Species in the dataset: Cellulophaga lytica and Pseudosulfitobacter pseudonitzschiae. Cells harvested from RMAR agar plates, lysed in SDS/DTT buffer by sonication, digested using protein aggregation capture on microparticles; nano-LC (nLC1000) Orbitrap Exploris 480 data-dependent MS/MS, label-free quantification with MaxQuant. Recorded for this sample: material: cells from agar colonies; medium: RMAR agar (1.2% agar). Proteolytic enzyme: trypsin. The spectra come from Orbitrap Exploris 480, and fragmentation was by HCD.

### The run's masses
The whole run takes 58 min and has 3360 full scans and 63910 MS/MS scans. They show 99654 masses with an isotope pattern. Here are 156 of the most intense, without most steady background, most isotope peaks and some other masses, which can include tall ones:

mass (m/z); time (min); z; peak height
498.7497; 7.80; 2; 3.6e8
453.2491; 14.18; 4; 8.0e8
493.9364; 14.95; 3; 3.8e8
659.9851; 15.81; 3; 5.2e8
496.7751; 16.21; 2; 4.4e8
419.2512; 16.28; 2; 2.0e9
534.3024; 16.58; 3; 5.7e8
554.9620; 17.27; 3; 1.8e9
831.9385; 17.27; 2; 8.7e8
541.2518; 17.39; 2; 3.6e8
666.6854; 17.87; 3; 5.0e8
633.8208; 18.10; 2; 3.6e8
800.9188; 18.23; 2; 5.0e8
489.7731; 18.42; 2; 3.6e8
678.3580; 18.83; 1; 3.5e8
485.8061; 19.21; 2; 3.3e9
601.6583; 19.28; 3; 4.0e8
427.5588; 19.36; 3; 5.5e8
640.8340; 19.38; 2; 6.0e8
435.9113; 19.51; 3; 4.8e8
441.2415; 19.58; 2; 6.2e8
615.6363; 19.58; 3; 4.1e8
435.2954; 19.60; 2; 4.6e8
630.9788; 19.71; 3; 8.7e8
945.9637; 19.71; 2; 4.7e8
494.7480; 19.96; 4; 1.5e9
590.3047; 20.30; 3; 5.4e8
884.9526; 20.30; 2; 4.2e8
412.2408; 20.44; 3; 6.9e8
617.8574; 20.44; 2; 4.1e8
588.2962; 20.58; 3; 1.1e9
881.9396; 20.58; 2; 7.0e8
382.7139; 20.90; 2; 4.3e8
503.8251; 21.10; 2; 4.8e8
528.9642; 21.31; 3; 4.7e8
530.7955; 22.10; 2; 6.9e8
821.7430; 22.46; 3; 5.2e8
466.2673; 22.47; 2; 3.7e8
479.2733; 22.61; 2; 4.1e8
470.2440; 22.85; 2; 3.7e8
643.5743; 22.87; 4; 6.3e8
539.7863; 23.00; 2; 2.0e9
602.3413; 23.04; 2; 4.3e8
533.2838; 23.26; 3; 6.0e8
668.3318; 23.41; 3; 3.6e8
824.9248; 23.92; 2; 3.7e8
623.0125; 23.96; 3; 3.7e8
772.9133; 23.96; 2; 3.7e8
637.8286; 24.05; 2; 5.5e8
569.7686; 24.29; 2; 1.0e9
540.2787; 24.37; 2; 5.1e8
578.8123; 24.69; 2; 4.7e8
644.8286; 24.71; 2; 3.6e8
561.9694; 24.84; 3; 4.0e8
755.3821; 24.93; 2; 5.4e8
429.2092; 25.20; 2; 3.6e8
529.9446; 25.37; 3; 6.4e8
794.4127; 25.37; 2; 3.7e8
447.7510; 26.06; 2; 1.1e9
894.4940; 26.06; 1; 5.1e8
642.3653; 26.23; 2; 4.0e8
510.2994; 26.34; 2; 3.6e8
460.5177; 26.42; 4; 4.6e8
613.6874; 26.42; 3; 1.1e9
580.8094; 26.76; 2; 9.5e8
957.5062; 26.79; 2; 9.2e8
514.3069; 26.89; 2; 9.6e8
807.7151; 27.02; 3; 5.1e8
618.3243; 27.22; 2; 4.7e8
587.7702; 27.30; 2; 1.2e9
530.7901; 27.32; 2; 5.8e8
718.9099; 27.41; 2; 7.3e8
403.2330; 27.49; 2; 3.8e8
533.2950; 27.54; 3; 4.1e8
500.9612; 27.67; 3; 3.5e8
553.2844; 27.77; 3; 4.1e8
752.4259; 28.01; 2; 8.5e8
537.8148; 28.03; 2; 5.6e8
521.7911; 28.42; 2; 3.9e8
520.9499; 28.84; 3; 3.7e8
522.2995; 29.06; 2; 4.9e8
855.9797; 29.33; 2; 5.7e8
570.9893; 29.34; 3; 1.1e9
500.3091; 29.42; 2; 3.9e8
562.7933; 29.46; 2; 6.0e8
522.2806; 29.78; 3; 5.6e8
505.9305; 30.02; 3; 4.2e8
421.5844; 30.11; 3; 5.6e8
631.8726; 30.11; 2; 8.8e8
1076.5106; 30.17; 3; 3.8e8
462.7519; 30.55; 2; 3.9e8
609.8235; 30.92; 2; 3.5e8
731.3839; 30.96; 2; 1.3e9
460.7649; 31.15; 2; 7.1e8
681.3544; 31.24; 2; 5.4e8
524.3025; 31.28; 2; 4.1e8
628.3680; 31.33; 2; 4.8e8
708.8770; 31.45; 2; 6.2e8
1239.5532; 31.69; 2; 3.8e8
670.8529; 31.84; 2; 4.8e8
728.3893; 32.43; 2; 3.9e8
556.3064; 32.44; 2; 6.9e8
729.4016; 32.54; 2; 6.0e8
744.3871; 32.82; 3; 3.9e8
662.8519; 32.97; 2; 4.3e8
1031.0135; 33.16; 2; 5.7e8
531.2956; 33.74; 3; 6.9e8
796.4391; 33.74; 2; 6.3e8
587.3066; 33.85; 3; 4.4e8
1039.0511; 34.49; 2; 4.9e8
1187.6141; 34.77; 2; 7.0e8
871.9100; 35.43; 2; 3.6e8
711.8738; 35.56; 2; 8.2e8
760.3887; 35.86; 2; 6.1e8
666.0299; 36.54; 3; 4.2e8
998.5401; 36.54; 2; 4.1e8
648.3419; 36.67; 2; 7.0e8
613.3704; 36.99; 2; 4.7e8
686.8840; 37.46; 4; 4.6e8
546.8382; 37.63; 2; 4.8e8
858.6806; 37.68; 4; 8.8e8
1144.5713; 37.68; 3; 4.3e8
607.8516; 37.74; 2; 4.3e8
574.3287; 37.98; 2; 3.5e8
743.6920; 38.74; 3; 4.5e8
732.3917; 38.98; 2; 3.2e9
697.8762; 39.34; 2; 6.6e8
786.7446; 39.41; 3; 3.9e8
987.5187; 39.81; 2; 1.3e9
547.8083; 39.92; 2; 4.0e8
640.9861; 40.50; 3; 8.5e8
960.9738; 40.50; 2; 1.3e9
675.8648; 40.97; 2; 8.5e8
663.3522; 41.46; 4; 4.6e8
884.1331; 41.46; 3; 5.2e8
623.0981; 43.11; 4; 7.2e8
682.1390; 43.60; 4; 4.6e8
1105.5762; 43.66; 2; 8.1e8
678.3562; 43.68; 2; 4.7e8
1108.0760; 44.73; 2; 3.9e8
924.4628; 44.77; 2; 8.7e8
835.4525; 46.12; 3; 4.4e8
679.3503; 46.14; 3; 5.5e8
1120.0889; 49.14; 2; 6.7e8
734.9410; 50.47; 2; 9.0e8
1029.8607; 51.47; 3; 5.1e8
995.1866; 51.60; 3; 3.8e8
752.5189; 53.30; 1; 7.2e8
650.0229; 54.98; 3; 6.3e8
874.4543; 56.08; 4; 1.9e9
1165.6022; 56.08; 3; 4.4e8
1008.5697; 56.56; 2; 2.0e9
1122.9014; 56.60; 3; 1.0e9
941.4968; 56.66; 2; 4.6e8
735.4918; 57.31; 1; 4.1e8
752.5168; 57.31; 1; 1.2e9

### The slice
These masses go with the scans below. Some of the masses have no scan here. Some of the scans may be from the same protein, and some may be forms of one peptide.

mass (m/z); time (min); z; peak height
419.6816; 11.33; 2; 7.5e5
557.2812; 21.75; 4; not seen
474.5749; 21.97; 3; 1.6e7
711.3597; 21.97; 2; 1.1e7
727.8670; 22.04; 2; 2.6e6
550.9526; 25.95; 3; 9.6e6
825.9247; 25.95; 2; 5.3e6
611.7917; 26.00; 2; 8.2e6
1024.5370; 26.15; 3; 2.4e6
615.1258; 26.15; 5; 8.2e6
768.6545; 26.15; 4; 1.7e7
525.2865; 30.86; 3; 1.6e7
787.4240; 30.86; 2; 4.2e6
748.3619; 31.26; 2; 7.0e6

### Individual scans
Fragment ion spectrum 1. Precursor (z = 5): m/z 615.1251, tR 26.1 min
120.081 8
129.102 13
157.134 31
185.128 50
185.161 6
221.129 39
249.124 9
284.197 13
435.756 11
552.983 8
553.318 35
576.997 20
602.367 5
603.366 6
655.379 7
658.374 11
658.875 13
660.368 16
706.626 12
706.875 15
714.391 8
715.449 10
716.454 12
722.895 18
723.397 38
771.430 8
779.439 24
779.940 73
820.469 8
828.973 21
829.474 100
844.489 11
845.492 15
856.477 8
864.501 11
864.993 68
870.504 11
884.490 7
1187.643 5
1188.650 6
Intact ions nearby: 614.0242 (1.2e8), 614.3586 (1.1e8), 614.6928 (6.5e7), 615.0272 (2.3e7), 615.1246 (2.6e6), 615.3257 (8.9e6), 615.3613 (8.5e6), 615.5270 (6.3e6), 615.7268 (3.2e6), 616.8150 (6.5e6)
Fragment matches: 660.368 y6, 870.504 y8 +PL, 435.756 y8 2+, 655.379 y12 2+, 249.124 b2 +TF, 129.102 y1-H2O, 221.129 a2, 120.081 imm F
ID: TFATADHNTPTINQHLPVKDPLSANQLK
Conf.: 60%
Source protein: 3-isopropylmalate dehydratase (Celly_2759, F0RAZ9), if the peptide is right
Probably co-isolated: IAVIEKDNIELERLGK (3+, m/z 614.02): 185.128 b2, 284.197 b3, 602.367 y5, 715.449 y6, 844.489 y7

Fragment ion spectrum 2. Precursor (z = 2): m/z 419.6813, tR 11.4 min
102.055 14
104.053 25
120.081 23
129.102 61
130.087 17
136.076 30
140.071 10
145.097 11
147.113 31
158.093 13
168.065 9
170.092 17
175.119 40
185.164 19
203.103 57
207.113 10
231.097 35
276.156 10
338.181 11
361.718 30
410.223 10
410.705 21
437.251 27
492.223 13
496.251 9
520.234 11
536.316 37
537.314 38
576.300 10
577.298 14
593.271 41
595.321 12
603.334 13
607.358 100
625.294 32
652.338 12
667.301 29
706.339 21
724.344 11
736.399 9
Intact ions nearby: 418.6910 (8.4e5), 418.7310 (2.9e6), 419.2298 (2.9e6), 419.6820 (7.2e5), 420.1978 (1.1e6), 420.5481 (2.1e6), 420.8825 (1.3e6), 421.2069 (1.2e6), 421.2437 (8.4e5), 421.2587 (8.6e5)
Fragment matches: 175.119 y1 +R, 492.223 y4 +MEG, 593.271 y5 +T, 158.093 y1-NH3, 102.055 imm E, 104.053 imm M
ID: NMTMEGR
Conf.: 75%
Source protein: 3-isopropylmalate dehydratase (Celly_2759, F0RAZ9), if the peptide is right

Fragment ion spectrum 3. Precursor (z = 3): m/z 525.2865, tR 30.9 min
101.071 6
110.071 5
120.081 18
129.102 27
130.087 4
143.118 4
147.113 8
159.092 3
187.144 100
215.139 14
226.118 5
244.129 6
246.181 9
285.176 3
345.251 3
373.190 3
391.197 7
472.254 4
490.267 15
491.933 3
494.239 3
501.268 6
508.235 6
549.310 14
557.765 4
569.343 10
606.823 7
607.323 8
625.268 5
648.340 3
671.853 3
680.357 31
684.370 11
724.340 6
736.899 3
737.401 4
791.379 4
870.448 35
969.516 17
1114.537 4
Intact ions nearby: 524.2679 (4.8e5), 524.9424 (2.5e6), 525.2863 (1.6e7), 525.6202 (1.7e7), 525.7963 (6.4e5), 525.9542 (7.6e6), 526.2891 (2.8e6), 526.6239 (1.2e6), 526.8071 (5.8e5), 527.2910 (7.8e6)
Fragment matches: 147.113 y1 +K, 246.181 y2 +V, 345.251 y3 +V, 569.343 y5 +SH, 285.176 y5 2+, 684.370 y6 +D, 870.448 y7 +W, 969.516 y8 +V, 549.310 y9 2+ +K, 606.823 y10 2+ +D, 680.357 y11 2+ +F, 736.899 y12 2+ +L, 215.139 b2 +TL, 129.102 y1-H2O, 130.087 y1-NH3, 187.144 a2, 244.129 internal DK, 391.197 internal FDK, 490.267 internal FDKV, 110.071 imm H, 120.081 imm F, 159.092 imm W, 607.323 y10 2+ 13C, 737.401 y12 2+ 13C
ID: TLFDKVWDSHVVK
Conf.: 99%
Source protein: 3-isopropylmalate dehydratase (Celly_2759, F0RAZ9)

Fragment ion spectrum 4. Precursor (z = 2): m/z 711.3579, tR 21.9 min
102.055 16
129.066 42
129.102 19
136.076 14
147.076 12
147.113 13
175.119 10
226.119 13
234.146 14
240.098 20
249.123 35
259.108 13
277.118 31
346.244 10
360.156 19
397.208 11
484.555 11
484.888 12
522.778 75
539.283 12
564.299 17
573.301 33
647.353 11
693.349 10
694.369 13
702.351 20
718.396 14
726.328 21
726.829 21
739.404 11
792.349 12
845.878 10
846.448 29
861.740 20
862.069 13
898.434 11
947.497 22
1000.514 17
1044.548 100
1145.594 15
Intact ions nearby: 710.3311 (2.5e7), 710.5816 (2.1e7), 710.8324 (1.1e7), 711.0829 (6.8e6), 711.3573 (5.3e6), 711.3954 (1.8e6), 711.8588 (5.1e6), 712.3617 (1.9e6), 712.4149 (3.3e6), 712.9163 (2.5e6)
Fragment matches: 147.113 y1 +K, 346.244 y3 +KA, 647.353 y5 +WD, 718.396 y6 +A, 846.448 y8 +GA, 947.497 y9 +T, 1044.548 y10 +P, 522.778 y10 2+, 1145.594 y11 +T, 573.301 y11 2+, 277.118 b2 +EF, 129.102 y1-H2O, 564.299 y11-H2O 2+, 259.108 b2-H2O, 360.156 b3-H2O, 102.055 a1, 249.123 a2, 702.351 precursor-H2O 2+, 129.066 internal GA
ID: EFTPTGAAWDKAK
Conf.: 99%
Source protein: 3-isopropylmalate dehydratase (Celly_2759, F0RAZ9)

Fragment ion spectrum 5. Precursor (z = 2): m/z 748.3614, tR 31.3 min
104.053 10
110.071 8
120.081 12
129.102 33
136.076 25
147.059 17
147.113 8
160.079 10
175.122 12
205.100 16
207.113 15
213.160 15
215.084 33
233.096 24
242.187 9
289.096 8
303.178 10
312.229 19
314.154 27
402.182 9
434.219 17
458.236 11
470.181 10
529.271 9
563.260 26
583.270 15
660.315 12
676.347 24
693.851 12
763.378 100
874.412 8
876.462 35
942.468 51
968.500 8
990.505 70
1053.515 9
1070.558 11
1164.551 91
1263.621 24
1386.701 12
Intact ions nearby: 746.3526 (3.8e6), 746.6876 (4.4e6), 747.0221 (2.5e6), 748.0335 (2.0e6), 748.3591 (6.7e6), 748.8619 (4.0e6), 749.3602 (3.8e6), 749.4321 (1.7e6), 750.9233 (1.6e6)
Fragment matches: 175.122 y1 +R, 303.178 y3 +GA, 434.219 y4 +M, 563.260 y5 +E, 676.347 y6 +I, 763.378 y7 +S, 876.462 y8 +L, 990.505 y9 +N, 1164.551 y10 +C[+71.0371], 1263.621 y11 +V, 233.096 b2 +MT, 215.084 b2-H2O, 314.154 b3-H2O, 205.100 a2, 289.096 internal C[+71.0371]N, 402.182 internal C[+71.0371]NL, 104.053 imm M
ID: MTVC[+71.0371]NLSIEMGAR
Conf.: 90%
Source protein: 3-isopropylmalate dehydratase (Celly_2759, F0RAZ9)

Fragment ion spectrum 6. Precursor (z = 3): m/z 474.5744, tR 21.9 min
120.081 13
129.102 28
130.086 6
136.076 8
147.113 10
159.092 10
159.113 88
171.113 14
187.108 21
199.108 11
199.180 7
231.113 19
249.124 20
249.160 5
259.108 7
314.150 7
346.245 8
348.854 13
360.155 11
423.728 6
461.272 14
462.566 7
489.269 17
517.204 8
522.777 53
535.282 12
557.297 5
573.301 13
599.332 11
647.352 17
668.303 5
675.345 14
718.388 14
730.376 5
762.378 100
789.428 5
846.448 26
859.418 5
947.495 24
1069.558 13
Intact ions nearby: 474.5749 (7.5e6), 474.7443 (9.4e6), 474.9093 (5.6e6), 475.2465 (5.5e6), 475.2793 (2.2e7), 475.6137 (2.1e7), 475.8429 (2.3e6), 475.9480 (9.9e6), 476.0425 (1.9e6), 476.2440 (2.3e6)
Same neutral mass as scan 4, at another charge and at about the same time. The peaks in common include that scan's y1, y3, y5, y6, y8, y9, y10 2+ and y11 2+.
Fragment matches: 147.113 y1 +K, 346.245 y3 +KA, 461.272 y4 +D, 647.352 y5 +W, 718.388 y6 +A, 789.428 y7 +A, 846.448 y8 +G, 423.728 y8 2+, 947.495 y9 +T, 522.777 y10 2+ +P, 348.854 y10 3+, 573.301 y11 2+ +T, 129.102 y1-H2O, 130.086 y1-NH3, 259.108 b2-H2O, 360.155 b3-H2O, 249.124 a2, 120.081 imm F, 159.092 imm W
ID: EFTPTGAAWDKAK
Conf.: 99%
Source protein: 3-isopropylmalate dehydratase (Celly_2759, F0RAZ9)

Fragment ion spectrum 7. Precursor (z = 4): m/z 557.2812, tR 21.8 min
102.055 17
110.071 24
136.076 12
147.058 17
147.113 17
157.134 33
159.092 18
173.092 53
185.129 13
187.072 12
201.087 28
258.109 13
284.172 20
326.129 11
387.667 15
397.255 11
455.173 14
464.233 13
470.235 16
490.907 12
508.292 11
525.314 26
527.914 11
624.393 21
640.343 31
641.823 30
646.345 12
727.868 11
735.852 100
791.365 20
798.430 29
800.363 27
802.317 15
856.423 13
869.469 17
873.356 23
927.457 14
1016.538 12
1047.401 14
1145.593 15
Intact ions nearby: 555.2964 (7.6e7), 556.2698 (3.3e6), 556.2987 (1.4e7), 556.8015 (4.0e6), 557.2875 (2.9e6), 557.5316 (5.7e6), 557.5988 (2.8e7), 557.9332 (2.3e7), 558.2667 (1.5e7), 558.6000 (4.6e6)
Fragment matches: 147.113 y1 +K, 470.235 y4 +GHE, 640.343 y6 +GL, 727.868 y13 2+, 185.129 b2 +AL, 157.134 a2, 102.055 imm E, 110.071 imm H, 136.076 imm Y, 159.092 imm W
ID: ALEENSKAHGISYWGLGHEK
Conf.: 90%
Source protein: 3-isopropylmalate dehydratase (Celly_2759, F0RAZ9)

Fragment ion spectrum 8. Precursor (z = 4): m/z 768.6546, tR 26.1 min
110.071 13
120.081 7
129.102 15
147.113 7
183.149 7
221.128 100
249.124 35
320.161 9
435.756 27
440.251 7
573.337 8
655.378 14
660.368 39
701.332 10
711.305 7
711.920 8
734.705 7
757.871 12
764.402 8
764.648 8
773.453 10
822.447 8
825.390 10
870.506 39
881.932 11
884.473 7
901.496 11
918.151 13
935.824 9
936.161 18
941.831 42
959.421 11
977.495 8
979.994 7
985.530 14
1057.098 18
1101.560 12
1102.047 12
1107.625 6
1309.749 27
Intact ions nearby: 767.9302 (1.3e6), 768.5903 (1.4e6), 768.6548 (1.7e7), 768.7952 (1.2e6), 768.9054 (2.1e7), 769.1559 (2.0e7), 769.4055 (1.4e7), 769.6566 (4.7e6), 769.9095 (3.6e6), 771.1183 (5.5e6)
Fragment matches: 147.113 y1 +K, 573.337 y5, 660.368 y6 +S, 773.453 y7 +L, 870.506 y8 +P, 435.756 y8 2+, 985.530 y9 +D, 1309.749 y12 +PVK, 655.378 y12 2+, 711.920 y13 2+ +L, 901.496 y16 2+ +NQH, 1057.098 y19 2+ +PTI, 1107.625 y20 2+ +T, 822.447 y22 3+ +HN, 884.473 y24 3+ +AD, 918.151 y25 3+ +T, 941.831 y26 3+ +A, 249.124 b2 +TF, 320.161 b3 +A, 959.421 b9, 825.390 b15 2+, 881.932 b16 2+ +L, 979.994 b18 2+ +PV, 1101.560 b20 2+ +KD, 734.705 b20 3+, 129.102 y1-H2O, 221.128 a2, 764.402 precursor-NH3 4+, 440.251 internal PVKD, 110.071 imm H, 120.081 imm F, 764.648 precursor-NH3 4+ 13C
ID: TFATADHNTPTINQHLPVKDPLSANQLK
Conf.: 99%
Source protein: 3-isopropylmalate dehydratase (Celly_2759, F0RAZ9)

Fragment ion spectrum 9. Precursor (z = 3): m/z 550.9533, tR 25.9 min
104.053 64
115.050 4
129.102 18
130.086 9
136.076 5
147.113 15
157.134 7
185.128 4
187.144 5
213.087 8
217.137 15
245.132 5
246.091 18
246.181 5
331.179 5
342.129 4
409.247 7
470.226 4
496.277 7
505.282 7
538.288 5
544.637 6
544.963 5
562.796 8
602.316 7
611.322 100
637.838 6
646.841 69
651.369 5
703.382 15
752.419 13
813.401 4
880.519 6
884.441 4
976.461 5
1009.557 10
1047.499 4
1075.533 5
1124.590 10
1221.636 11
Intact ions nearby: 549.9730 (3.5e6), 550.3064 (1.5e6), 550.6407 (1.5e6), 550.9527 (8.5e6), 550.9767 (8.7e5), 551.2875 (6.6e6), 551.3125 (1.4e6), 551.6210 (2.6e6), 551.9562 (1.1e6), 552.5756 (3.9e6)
Fragment matches: 147.113 y1 +K, 246.181 y2 +V, 409.247 y3 +Y, 538.288 y4 +E, 651.369 y5 +L, 752.419 y6 +T, 880.519 y7 +K, 1009.557 y8 +E, 505.282 y8 2+, 1124.590 y9 +D, 562.796 y9 2+, 1221.636 y10 +P, 611.322 y10 2+, 646.841 y11 2+ +A, 703.382 y12 2+ +I, 115.050 b2 +GG, 246.091 b3 +M, 129.102 y1-H2O, 130.086 y1-NH3, 496.277 y8-H2O 2+, 602.316 y10-H2O 2+, 637.838 y11-H2O 2+, 157.134 internal IA-CO, 185.128 internal IA, 213.087 internal PD, 217.137 internal MI-CO, 245.132 internal MI, 342.129 internal PDE, 470.226 internal PDEK, 104.053 imm M, 136.076 imm Y
ID: GGMIAPDEKTLEYVK
Conf.: 99%
Source protein: 3-isopropylmalate dehydratase (Celly_2759, F0RAZ9)

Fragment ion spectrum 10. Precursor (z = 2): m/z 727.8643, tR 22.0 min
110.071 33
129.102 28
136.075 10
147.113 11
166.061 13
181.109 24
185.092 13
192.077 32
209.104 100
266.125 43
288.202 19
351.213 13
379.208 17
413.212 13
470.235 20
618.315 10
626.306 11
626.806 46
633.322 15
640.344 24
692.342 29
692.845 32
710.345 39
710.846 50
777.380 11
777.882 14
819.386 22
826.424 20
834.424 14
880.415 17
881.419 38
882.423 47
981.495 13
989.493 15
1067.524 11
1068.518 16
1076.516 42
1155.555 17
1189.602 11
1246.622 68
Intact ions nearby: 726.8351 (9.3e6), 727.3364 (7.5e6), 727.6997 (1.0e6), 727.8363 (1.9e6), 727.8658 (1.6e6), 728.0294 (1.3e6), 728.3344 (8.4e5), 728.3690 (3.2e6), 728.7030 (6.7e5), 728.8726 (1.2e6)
Against scan 7, this peptide measures about 771.38 Da lighter. The peaks in common include that scan's y1, y4 and y6.
Fragment matches: 147.113 y1 +K, 413.212 y3 +HE, 470.235 y4 +G, 640.344 y6 +GL, 826.424 y7 +W, 989.493 y8 +Y, 1076.516 y9 +S, 1189.602 y10 +I, 1246.622 y11 +G, 692.342 y12 2+ +H, 209.104 b2 +AH, 266.125 b3 +G, 379.208 b4 +I, 129.102 y1-H2O, 181.109 a2, 351.213 a4, 110.071 imm H, 136.075 imm Y, 692.845 y12 2+ 13C
ID: AHGISYWGLGHEK
Conf.: 99%
Source protein: 3-isopropylmalate dehydratase (Celly_2759, F0RAZ9)

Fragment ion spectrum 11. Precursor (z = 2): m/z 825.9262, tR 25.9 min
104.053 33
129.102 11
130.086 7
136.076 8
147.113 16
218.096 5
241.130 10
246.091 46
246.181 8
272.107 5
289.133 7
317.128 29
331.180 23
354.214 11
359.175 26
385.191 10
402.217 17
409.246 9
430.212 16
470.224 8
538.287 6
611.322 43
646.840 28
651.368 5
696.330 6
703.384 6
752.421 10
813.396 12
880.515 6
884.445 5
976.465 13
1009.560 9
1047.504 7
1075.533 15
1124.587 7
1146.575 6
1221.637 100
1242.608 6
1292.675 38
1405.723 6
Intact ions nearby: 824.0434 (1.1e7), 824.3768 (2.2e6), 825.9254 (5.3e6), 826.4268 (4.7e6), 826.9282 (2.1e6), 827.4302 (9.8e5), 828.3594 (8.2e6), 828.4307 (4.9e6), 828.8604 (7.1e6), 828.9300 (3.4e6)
Same neutral mass as scan 9, in a different charge state and at about the same time. Shared peaks include that scan's y6, y7, y8, y9, y10, y10 2+, y11 2+ and y12 2+.
Fragment matches: 147.113 y1 +K, 246.181 y2 +V, 409.246 y3 +Y, 538.287 y4 +E, 651.368 y5 +L, 752.421 y6 +T, 880.515 y7 +K, 1009.560 y8 +E, 1124.587 y9 +D, 1221.637 y10 +P, 611.322 y10 2+, 1292.675 y11 +A, 646.840 y11 2+, 703.384 y12 2+ +I, 246.091 b3 +GGM, 359.175 b4 +I, 430.212 b5 +A, 1242.608 b12, 129.102 y1-H2O, 130.086 y1-NH3, 218.096 a3, 331.180 a4, 402.217 a5, 470.224 internal PDEK, 104.053 imm M, 136.076 imm Y
ID: GGMIAPDEKTLEYVK
Conf.: 99%
Source protein: 3-isopropylmalate dehydratase (Celly_2759, F0RAZ9)

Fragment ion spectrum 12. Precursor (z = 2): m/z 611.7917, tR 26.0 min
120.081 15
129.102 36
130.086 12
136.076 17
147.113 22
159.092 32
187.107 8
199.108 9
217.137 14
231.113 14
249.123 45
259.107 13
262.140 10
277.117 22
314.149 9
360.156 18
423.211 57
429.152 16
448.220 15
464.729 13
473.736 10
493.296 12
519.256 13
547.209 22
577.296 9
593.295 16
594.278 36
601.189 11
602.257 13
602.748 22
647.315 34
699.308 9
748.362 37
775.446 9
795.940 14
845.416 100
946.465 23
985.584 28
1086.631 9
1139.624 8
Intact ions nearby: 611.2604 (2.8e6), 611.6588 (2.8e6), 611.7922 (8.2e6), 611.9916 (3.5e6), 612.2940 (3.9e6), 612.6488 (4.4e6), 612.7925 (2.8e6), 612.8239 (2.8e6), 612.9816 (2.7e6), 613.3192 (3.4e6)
Compared with scan 4, this peptide measures about 199.13 Da lighter. Shared peaks include scan 4's b2 and y1. Shifted by that mass: scan 4's y5 to 448.220 (y3 here), y6 to 519.256 (y4 here), y8 to 647.315 (y6 here), y9 to 748.362 (y7 here), y10 to 845.416 (y8 here).
Fragment matches: 147.113 y1 +K, 262.140 y2 +D, 448.220 y3 +W, 519.256 y4 +A, 647.315 y6 +GA, 748.362 y7 +T, 845.416 y8 +P, 423.211 y8 2+, 946.465 y9 +T, 473.736 y9 2+, 277.117 b2 +EF, 129.102 y1-H2O, 130.086 y1-NH3, 464.729 y9-H2O 2+, 259.107 b2-H2O, 360.156 b3-H2O, 249.123 a2, 199.108 internal TP, 120.081 imm F, 159.092 imm W
ID: EFTPTGAAWDK
Conf.: 99%
Source protein: 3-isopropylmalate dehydratase (Celly_2759, F0RAZ9)

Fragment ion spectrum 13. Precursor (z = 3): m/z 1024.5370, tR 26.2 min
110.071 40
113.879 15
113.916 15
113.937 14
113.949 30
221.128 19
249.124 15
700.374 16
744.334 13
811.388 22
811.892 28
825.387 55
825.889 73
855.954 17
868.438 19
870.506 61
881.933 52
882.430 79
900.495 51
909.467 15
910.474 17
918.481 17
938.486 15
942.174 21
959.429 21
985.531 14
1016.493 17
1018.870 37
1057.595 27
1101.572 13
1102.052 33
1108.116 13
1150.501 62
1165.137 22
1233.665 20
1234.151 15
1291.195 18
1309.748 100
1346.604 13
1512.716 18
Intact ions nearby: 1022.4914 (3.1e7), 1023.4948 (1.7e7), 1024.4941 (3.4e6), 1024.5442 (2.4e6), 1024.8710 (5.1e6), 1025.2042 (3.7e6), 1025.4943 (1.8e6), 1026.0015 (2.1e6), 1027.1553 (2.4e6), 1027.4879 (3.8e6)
The same neutral mass as scan 8, at another charge and at about the same time. Shared peaks include scan 8's b2, b9, b15 2+, b16 2+, y8, y9 and y12.
Fragment matches: 870.506 y8, 985.531 y9 +D, 1309.748 y12 +PVK, 249.124 b2 +TF, 744.334 b7, 959.429 b9 +NT, 1512.716 b14, 825.387 b15 2+ +H, 881.933 b16 2+ +L, 221.128 a2, 1018.870 precursor-NH3 3+, 110.071 imm H, 825.889 b15 2+ 13C, 882.430 b16 2+ 13C
ID: TFATADHNTPTINQHLPVKDPLSANQLK
Conf.: 90%
Source protein: 3-isopropylmalate dehydratase (Celly_2759, F0RAZ9)

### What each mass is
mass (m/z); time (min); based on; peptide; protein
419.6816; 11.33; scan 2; NMTMEGR (uncertain); 3-isopropylmalate dehydratase (F0RAZ9), if the peptide is right
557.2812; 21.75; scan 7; ALEENSKAHGISYWGLGHEK; 3-isopropylmalate dehydratase (F0RAZ9)
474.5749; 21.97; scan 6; EFTPTGAAWDKAK; 3-isopropylmalate dehydratase (F0RAZ9)
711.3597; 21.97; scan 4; EFTPTGAAWDKAK; 3-isopropylmalate dehydratase (F0RAZ9)
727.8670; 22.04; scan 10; AHGISYWGLGHEK; 3-isopropylmalate dehydratase (F0RAZ9)
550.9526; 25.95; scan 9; GGMIAPDEKTLEYVK; 3-isopropylmalate dehydratase (F0RAZ9)
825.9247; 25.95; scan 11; GGMIAPDEKTLEYVK; 3-isopropylmalate dehydratase (F0RAZ9)
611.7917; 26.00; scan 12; EFTPTGAAWDK; 3-isopropylmalate dehydratase (F0RAZ9)
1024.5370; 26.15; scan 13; TFATADHNTPTINQHLPVKDPLSANQLK; 3-isopropylmalate dehydratase (F0RAZ9)
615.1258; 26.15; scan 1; TFATADHNTPTINQHLPVKDPLSANQLK (uncertain); 3-isopropylmalate dehydratase (F0RAZ9), if the peptide is right
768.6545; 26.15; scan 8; TFATADHNTPTINQHLPVKDPLSANQLK; 3-isopropylmalate dehydratase (F0RAZ9)
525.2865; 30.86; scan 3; TLFDKVWDSHVVK; 3-isopropylmalate dehydratase (F0RAZ9)
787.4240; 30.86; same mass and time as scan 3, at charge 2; TLFDKVWDSHVVK; 3-isopropylmalate dehydratase (F0RAZ9)
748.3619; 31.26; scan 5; MTVC[+71.0371]NLSIEMGAR; 3-isopropylmalate dehydratase (F0RAZ9)

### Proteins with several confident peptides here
- Scans 3, 4, 5, 6, 7, 8, 9, 10, 11, 12 and 13: 8 peptides of 3-isopropylmalate dehydratase (Celly_2759, F0RAZ9). These scans cover residues 3-15, 56-103, 216-243 and 246-258 of its 463 residues. Scans 1 and 2 may belong here too.